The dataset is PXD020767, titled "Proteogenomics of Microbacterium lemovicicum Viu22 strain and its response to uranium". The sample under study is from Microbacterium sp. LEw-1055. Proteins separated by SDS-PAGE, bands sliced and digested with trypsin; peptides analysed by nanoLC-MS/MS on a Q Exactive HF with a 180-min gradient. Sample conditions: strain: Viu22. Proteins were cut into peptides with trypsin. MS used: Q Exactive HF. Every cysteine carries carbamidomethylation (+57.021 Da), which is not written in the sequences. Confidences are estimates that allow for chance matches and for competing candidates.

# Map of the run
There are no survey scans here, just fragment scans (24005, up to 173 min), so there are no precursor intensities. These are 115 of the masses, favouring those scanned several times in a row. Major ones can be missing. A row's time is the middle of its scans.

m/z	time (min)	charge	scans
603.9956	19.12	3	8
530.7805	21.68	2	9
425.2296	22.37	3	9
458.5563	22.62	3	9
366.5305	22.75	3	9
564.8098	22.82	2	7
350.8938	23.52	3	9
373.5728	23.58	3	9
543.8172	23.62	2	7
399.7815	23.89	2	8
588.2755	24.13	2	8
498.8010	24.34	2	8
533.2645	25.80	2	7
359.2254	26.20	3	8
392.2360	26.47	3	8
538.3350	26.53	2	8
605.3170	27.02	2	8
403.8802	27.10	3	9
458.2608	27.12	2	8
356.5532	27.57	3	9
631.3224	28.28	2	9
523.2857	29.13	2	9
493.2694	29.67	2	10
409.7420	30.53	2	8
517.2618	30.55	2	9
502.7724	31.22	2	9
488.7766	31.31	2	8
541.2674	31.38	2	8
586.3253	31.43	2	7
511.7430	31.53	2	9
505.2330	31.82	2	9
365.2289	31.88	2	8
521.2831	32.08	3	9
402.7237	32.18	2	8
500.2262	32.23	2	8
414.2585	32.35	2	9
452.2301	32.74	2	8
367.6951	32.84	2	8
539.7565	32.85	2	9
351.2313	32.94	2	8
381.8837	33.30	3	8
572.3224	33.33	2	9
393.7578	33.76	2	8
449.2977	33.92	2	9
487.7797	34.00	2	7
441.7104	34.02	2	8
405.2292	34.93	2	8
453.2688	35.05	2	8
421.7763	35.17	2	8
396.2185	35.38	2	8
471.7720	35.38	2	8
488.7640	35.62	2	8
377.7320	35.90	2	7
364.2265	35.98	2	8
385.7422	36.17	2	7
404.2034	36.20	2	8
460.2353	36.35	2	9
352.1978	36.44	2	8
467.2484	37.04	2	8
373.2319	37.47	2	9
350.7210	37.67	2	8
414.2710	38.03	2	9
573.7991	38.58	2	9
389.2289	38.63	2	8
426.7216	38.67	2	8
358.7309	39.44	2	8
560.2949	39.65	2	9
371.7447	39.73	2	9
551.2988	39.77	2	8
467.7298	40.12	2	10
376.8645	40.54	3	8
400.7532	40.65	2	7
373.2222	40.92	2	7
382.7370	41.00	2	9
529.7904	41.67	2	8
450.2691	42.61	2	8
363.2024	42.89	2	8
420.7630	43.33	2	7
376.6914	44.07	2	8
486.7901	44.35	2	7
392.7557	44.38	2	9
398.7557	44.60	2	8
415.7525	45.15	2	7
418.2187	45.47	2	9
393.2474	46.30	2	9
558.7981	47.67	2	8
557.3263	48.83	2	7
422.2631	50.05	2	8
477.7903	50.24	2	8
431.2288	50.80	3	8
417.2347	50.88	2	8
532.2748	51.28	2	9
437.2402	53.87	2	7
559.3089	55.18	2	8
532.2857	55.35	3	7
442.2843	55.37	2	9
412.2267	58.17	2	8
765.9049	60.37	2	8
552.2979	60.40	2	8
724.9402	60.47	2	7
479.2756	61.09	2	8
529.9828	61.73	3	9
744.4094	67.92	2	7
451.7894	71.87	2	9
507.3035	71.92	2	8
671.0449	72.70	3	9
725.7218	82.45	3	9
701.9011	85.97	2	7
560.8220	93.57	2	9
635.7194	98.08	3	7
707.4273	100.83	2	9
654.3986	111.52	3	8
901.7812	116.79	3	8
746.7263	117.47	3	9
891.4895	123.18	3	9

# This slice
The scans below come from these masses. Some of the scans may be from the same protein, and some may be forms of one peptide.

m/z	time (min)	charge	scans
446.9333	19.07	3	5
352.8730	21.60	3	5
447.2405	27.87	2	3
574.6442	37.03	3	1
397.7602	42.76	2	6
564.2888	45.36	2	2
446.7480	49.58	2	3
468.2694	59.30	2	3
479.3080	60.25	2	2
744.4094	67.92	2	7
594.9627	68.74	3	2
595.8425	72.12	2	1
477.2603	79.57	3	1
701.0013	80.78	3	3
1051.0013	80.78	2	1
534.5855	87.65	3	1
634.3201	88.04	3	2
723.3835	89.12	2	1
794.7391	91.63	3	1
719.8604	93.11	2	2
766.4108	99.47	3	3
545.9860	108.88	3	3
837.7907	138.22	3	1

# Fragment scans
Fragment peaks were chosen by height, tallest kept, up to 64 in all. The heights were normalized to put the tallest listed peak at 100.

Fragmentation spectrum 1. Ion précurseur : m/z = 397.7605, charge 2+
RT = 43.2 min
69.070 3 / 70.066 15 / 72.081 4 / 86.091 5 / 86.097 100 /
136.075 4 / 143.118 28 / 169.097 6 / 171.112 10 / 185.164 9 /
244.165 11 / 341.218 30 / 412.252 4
Call: GLIVAPPK
Probability correct: 98%
Other possibilities: -
Source protein: Transcription termination factor Rho (rho, A0A4Y4B8I8, Microbacterium maritypicum)
Identified fragments: y2 244.17, y3 341.22, y4 412.25, b2 171.11, a2 143.12, internal AP 169.10, imm. P 70.07, imm. V 72.08, imm. L/I 86.10

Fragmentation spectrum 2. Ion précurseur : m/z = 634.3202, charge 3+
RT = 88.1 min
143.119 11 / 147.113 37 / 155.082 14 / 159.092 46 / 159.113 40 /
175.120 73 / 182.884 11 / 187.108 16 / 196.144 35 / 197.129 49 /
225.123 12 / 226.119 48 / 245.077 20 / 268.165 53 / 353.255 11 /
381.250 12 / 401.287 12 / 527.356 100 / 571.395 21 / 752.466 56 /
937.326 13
Call: no peptide assigned

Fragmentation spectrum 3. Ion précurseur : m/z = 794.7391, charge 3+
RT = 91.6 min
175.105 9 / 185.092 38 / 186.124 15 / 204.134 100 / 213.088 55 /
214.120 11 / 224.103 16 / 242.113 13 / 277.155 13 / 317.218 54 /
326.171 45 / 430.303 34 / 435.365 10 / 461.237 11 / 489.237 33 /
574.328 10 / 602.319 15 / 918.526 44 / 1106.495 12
Call: VGTTFACDREEVVPDLYLLGK
Probability correct: 60%
Other possibilities: -
Identified fragments: y2 204.13, y3 317.22, y4 430.30, y8 918.53, y2-H2O 186.12, internal PD-CO 185.09, internal PD 213.09, internal LY 277.16, internal PDL 326.17, internal PDLY 489.24, internal PDLYL 602.32

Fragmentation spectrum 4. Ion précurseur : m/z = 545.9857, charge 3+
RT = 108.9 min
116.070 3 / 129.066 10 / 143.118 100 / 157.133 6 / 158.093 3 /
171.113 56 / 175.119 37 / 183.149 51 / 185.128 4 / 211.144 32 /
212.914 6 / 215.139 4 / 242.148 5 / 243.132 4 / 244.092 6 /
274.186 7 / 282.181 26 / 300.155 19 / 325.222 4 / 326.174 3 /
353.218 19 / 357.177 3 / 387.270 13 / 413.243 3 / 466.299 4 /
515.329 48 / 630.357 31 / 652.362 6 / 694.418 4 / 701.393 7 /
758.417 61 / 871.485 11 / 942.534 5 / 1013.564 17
Call: GLELPIAALGADGALVR
Probability correct: 99%
Other possibilities: -
Identified fragments: y1 175.12, y2 274.19, y3 387.27, y5 515.33, y6 630.36, y7 701.39, y8 758.42, y10 942.53, y11 1013.56, b2 171.11, b3 300.16, b4 413.24, b7 694.42, y1-NH3 158.09, a2 143.12, internal GA 129.07, internal IA-CO 157.13, internal LP-CO 183.15, internal IA 185.13, internal LP 211.14, internal LE-CO 215.14, internal ALG 242.15, internal LE 243.13, internal GAD 244.09, internal PIA 282.18, internal PIAA 353.22, internal LGAD 357.18, internal PIAAL 466.30

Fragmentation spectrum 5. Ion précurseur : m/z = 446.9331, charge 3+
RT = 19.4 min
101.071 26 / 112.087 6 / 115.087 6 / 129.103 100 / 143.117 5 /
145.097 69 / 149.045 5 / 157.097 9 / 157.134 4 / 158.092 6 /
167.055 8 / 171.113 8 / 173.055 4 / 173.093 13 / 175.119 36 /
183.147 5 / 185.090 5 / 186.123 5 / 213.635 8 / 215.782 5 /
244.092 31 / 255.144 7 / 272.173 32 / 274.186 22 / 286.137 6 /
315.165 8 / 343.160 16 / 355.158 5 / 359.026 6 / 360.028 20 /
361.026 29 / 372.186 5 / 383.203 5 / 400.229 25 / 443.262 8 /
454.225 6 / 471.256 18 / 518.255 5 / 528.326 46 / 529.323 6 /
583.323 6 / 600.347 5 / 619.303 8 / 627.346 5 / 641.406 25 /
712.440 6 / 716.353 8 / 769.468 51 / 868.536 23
Call: KGDAVVGAIKQPR
Probability correct: 99%
Other possibilities: -
Source protein: a variant or close relative of Transcription termination factor Rho (rho, A0A4Y4B8I8, Microbacterium maritypicum)
Identified fragments: y1 175.12, y2 272.17, y3 400.23, y4 528.33, y5 641.41, y6 712.44, y7 769.47, y8 868.54, b2 186.12, b4 372.19, b5 471.26, b7 627.35, y1-NH3 158.09, y2-NH3 255.14, y3-NH3 383.20, b4-NH3 355.16, b5-NH3 454.23, a5 443.26, internal GDA 244.09, internal DAV 286.14, internal GDAV 343.16, imm. Q 101.07, imm. R-NH3 112.09

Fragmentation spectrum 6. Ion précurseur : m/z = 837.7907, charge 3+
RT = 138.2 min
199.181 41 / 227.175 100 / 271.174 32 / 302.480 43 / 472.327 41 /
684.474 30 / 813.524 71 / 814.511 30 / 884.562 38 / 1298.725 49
Call: ILLADEATSALDPDTTAEVLALLR
Probability correct: 90%
Other possibilities: -
Identified fragments: y4 472.33, y6 684.47, y7 813.52, y8 884.56, y12 1298.73, b2 227.18, y2-NH3 271.17, a2 199.18

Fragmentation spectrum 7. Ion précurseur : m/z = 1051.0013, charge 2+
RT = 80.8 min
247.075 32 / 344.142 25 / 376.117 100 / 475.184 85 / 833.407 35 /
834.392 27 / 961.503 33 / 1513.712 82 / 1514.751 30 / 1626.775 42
Call: MDEVIFEEFKGTGNSELR
Probability correct: 90%
Other possibilities: -
Source protein: Transcription termination factor Rho (rho, A0A4Y4B8I8, Microbacterium maritypicum)
Identified fragments: y8 833.41, y9 961.50, y13 1513.71, b2 247.08, b3 376.12, b4 475.18, internal DEV 344.14

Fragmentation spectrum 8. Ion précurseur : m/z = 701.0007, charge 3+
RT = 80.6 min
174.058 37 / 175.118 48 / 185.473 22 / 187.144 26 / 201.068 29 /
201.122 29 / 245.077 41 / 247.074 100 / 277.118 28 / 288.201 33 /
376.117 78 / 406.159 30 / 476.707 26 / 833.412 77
The same neutral mass as scan 7, at another charge and at about the same time. The peaks in common include scan 7's b2, b3 and y8.
Call: MDEVIFEEFKGTGNSELR
Probability correct: 90%
Other possibilities: -
Source protein: Transcription termination factor Rho (rho, A0A4Y4B8I8, Microbacterium maritypicum)
Identified fragments: y1 175.12, y2 288.20, y8 833.41, b2 247.07, b3 376.12, internal DE 245.08, internal FE 277.12, internal FEE 406.16

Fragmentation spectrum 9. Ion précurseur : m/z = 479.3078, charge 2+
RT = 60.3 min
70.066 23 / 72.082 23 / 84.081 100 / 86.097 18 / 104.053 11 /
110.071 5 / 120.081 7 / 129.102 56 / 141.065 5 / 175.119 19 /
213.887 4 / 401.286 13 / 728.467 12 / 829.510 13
Call: KTIVDLLR
Probability correct: 99%
Other possibilities: -
Identified fragments: y1 175.12, y3 401.29, y6 728.47, y7 829.51, imm. V 72.08, imm. K-NH3 84.08, imm. L/I 86.10

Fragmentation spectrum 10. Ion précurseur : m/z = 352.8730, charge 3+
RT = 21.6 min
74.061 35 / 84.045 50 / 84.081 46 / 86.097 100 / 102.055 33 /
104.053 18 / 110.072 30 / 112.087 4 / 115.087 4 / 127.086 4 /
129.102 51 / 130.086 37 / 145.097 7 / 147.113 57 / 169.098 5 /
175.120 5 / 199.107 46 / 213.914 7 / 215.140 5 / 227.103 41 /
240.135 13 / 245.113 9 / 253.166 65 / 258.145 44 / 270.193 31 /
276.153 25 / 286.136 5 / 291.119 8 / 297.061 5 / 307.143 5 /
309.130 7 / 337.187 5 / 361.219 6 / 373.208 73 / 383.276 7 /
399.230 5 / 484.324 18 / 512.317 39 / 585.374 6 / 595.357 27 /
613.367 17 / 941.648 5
Call: LRLETAPEK
Probability correct: 99%
Other possibilities: -
Source protein: Transcription termination factor Rho (rho, A0A4Y4B8I8, Microbacterium maritypicum)
Identified fragments: y1 147.11, y1++ 74.06, y2 276.15, y3 373.21, b2 270.19, b3 383.28, b4 512.32, b5 613.37, y1-H2O 129.10, y1-NH3 130.09, y2-H2O 258.15, b2-NH3 253.17, b2-NH3++ 127.09, b5-H2O 595.36, a4 484.32, a5 585.37, internal AP 169.10, internal PE-CO 199.11, internal PE 227.10, imm. E-H2O 84.05, imm. K-NH3 84.08, imm. L/I 86.10, imm. E 102.06, imm. R-NH3 112.09

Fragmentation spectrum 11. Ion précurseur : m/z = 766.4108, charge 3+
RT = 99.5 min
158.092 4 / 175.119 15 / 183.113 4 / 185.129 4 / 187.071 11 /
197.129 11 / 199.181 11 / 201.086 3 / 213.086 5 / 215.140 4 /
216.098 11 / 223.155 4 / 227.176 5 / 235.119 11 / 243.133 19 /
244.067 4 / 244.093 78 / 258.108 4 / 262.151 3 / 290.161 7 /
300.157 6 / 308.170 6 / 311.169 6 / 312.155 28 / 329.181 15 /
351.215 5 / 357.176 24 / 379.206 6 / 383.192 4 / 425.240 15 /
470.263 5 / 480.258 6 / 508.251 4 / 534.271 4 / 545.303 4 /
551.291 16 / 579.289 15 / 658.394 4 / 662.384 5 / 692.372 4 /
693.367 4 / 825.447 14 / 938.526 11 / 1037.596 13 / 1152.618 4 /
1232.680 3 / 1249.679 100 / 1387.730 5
Call: GGELLAEAGLHPDVLYTSVLSR
Probability correct: 99%
Other possibilities: -
Identified fragments: y1 175.12, y2 262.15, y6 662.38, y7 825.45, y8 938.53, y9 1037.60, y10 1152.62, y11 1249.68, b3 244.09, b4 357.18, b5 470.26, y1-NH3 158.09, a3 216.10, a4 329.18, internal LA 185.13, internal GE 187.07, internal LL-CO 199.18, internal AE 201.09, internal PD 213.09, internal EL-CO 215.14, internal LL 227.18, internal HP 235.12, internal EL 243.13, internal EAG 258.11, internal GEL 300.16, internal GLH 308.17, internal PDV 312.16, internal AGLH 379.21, internal PDVL 425.24

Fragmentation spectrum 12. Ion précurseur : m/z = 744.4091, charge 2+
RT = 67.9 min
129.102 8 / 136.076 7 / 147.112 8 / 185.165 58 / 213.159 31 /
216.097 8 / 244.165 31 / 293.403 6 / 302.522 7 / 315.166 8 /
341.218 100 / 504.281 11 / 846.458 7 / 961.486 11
Call: VLTGGVDASALYPPK
Probability correct: 99%
Other possibilities: -
Source protein: Transcription termination factor Rho (rho, A0A4Y4B8I8, Microbacterium maritypicum)
Identified fragments: y1 147.11, y2 244.17, y3 341.22, y4 504.28, y9 961.49, b2 213.16, y1-H2O 129.10, a2 185.17, internal TGG 216.10, internal TGGV 315.17, imm. Y 136.08

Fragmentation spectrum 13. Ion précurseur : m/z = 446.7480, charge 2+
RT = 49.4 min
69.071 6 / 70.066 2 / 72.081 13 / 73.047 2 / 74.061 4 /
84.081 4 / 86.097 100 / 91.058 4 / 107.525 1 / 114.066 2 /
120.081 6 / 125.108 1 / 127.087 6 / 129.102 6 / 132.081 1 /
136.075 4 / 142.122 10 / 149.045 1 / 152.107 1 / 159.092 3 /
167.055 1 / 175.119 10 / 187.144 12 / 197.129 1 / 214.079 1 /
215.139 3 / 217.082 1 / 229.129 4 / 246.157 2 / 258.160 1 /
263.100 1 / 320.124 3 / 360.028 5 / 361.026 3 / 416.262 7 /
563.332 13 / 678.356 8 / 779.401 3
Call: ITDFGIAR
Probability correct: 98%
Other possibilities: -
Source protein: non-specific serine/threonine protein kinase (DC432_03965, A0A2T7WVB1, Microbacterium testaceum)
Identified fragments: y1 175.12, y2 246.16, y4 416.26, y5 563.33, y6 678.36, y7 779.40, b2 215.14, y2-NH3 229.13, b2-H2O 197.13, a2 187.14, internal TD 217.08, internal DF 263.10, internal DFG 320.12, imm. T 74.06, imm. L/I 86.10, imm. F 120.08

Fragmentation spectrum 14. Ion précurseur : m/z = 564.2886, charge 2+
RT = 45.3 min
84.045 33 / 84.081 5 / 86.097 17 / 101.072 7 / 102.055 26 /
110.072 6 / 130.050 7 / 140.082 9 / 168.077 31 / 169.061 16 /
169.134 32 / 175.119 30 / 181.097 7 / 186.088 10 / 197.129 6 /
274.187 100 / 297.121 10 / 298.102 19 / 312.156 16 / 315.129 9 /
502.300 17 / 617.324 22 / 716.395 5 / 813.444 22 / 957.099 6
Call: QGEPVDIDVR
Probability correct: 99%
Other possibilities: -
Identified fragments: y1 175.12, y2 274.19, y4 502.30, y5 617.32, y6 716.40, y7 813.44, b2 186.09, b3 315.13, b2-H2O 168.08, b2-NH3 169.06, b3-H2O 297.12, b3-NH3 298.10, a1 101.07, internal PV-CO 169.13, internal PV 197.13, internal PVD 312.16, imm. E-H2O 84.05, imm. L/I 86.10, imm. E 102.06

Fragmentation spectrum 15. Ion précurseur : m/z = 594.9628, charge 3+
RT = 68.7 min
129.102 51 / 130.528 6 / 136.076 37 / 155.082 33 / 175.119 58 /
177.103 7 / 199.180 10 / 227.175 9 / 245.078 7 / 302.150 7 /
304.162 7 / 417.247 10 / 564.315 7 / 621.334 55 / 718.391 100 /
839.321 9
Call: ILKDEYMGDPGFLER
Probability correct: 99%
Other possibilities: -
Source protein: non-specific serine/threonine protein kinase (DC432_03965, A0A2T7WVB1, Microbacterium testaceum)
Identified fragments: y1 175.12, y2 304.16, y3 417.25, y4 564.32, y5 621.33, y6 718.39, b2 227.18, a2 199.18, internal PG 155.08, internal DE 245.08, internal PGF 302.15, imm. Y 136.08

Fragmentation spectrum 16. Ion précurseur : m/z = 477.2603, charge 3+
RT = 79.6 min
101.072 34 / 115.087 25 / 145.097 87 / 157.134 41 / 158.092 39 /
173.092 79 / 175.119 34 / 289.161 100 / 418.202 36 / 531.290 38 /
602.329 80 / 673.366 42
Call: TALETQLAALEGGR
Probability correct: 99%
Other possibilities: -
Identified fragments: y1 175.12, y3 289.16, y4 418.20, y5 531.29, y6 602.33, y7 673.37, b2 173.09, y1-NH3 158.09, a2 145.10, imm. Q 101.07

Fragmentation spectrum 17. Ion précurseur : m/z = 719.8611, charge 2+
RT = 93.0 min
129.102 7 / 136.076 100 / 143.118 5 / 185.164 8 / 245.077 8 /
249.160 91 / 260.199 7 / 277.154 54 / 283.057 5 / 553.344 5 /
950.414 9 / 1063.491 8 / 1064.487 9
Call: YLVLDEADEMLK
Probability correct: 90%
Other possibilities: -
Source protein: ATP-dependent RNA helicase DeaD (deaD, A0A4Y3QRU7, Microbacterium testaceum)
Identified fragments: y2 260.20, y8 950.41, y9 1063.49, b2 277.15, y1-H2O 129.10, a2 249.16, internal DE 245.08, imm. Y 136.08, y9 isotope 1064.49

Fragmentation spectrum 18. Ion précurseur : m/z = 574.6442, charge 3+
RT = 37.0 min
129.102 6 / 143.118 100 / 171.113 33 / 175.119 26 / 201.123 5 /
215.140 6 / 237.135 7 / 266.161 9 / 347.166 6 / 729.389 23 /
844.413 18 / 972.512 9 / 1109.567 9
Call: AVELTVHKDAPTLGDR
Probability correct: 90%
Other possibilities: -
Identified fragments: y1 175.12, y3 347.17, y7 729.39, y8 844.41, y9 972.51, y10 1109.57, b2 171.11, a2 143.12, internal TV 201.12, internal LT 215.14, internal VH 237.14, internal HK 266.16

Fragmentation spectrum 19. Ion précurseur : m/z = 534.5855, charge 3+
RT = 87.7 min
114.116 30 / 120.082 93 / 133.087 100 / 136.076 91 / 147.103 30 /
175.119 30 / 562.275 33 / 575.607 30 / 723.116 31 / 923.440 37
Call: MGLDYVDVFYSHR
Probability correct: 90%
Other possibilities: -
Identified fragments: y1 175.12, y4 562.28, y7 923.44, imm. F 120.08, imm. Y 136.08

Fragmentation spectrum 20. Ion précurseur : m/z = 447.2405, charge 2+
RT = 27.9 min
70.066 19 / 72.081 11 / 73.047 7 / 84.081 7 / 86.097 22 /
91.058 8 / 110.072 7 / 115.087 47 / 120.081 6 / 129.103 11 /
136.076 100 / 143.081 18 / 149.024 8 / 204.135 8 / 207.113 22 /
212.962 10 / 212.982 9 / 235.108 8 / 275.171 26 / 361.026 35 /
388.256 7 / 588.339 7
Call: AAYAEIAGK
Probability correct: 75%
Other possibilities: AAYAELAGK (20%)
Mass alone cannot separate the I and L versions.
Source protein: Valine--tRNA ligase (valS, A0A147FBQ8, Microbacterium testaceum)
Identified fragments under the best match: y2 204.14, y3 275.17, y4 388.26, y6 588.34, b2 143.08, y1-H2O 129.10, a2 115.09, internal AY-CO 207.11, internal AY 235.11, imm. K-NH3 84.08, imm. L/I 86.10, imm. Y 136.08

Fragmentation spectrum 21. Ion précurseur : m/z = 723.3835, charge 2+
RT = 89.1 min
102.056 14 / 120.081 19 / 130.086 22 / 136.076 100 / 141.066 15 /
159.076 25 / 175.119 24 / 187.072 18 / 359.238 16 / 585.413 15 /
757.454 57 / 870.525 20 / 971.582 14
Call: GESGSGTLGDILALR
Probability correct: 99%
Other possibilities: -
Identified fragments: y1 175.12, y3 359.24, y5 585.41, y7 757.45, y8 870.53, y9 971.58, b2 187.07, a2 159.08, imm. E 102.06

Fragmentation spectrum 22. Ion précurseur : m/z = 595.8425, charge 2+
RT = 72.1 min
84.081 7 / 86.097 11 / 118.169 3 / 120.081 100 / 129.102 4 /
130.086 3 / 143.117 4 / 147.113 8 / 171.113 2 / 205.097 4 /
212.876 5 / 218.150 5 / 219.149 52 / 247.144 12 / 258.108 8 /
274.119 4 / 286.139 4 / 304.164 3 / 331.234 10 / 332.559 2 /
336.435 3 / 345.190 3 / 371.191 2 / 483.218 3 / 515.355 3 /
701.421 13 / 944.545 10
Call: VFGSVGEAILAK
Probability correct: 99%
Other possibilities: -
Identified fragments: y1 147.11, y2 218.15, y3 331.23, y5 515.36, y7 701.42, y10 944.55, b2 247.14, b3 304.16, y1-H2O 129.10, y1-NH3 130.09, a2 219.15, internal FG 205.10, internal GEA 258.11, internal VGE 286.14, internal GEAI 371.19, imm. K-NH3 84.08, imm. L/I 86.10, imm. F 120.08

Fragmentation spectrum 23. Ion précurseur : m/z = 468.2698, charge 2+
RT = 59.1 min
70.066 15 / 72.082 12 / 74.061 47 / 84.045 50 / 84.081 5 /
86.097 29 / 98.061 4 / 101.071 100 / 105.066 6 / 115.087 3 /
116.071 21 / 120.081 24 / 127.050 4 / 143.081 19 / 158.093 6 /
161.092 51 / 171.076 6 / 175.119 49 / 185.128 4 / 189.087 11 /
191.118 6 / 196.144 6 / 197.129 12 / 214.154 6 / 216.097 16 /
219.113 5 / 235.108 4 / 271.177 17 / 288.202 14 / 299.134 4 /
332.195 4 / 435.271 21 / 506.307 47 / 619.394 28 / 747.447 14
Call: TSQLAFLR
Probability correct: 99%
Other possibilities: -
Source protein: Valine--tRNA ligase (valS, A0A147FBQ8, Microbacterium testaceum)
Identified fragments: y1 175.12, y2 288.20, y3 435.27, y4 506.31, y5 619.39, y6 747.45, b2 189.09, y1-NH3 158.09, y2-NH3 271.18, b2-H2O 171.08, b3-H2O 299.13, a1 74.06, a2 161.09, internal LA 185.13, internal AF-CO 191.12, internal SQ 216.10, internal AF 219.11, internal LAF 332.20, imm. Q-NH3 84.05, imm. L/I 86.10, imm. Q 101.07, imm. F 120.08

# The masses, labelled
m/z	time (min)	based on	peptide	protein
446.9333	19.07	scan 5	KGDAVVGAIKQPR	a variant or close relative of rho
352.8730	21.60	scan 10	LRLETAPEK	rho
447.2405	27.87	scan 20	AAYAEIAGK (I or L uncertain)	valS
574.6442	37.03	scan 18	AVELTVHKDAPTLGDR	-
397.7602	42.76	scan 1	GLIVAPPK	rho
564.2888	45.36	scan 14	QGEPVDIDVR	-
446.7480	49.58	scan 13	ITDFGIAR	non-specific serine/threonine protein kinase (A0A2T7WVB1)
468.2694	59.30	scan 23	TSQLAFLR	valS
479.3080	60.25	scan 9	KTIVDLLR	-
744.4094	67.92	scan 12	VLTGGVDASALYPPK	rho
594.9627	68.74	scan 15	ILKDEYMGDPGFLER	non-specific serine/threonine protein kinase (A0A2T7WVB1)
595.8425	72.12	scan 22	VFGSVGEAILAK	-
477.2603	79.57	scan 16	TALETQLAALEGGR	-
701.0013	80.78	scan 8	MDEVIFEEFKGTGNSELR	rho
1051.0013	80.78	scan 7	MDEVIFEEFKGTGNSELR	rho
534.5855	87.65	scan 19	MGLDYVDVFYSHR	-
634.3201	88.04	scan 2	unassigned	-
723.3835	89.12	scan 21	GESGSGTLGDILALR	-
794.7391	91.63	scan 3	VGTTFACDREEVVPDLYLLGK (uncertain)	-
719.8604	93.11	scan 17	YLVLDEADEMLK	deaD
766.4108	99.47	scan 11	GGELLAEAGLHPDVLYTSVLSR	-
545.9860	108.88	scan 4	GLELPIAALGADGALVR	-
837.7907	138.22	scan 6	ILLADEATSALDPDTTAEVLALLR	-

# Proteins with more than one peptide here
- Scans 1, 5, 7, 8, 10 and 12: 5 peptides of Transcription termination factor Rho (rho, A0A4Y4B8I8, Microbacterium maritypicum) or of its close relatives.
- Scans 13 and 15: 2 peptides of non-specific serine/threonine protein kinase (DC432_03965, A0A2T7WVB1, Microbacterium testaceum). These scans cover residues 43-57 and 152-159 of its 592 residues.
- Scans 20 and 23: 2 peptides of Valine--tRNA ligase (valS, A0A147FBQ8, Microbacterium testaceum). These scans cover residues 183-190 and 347-355 of its 855 residues.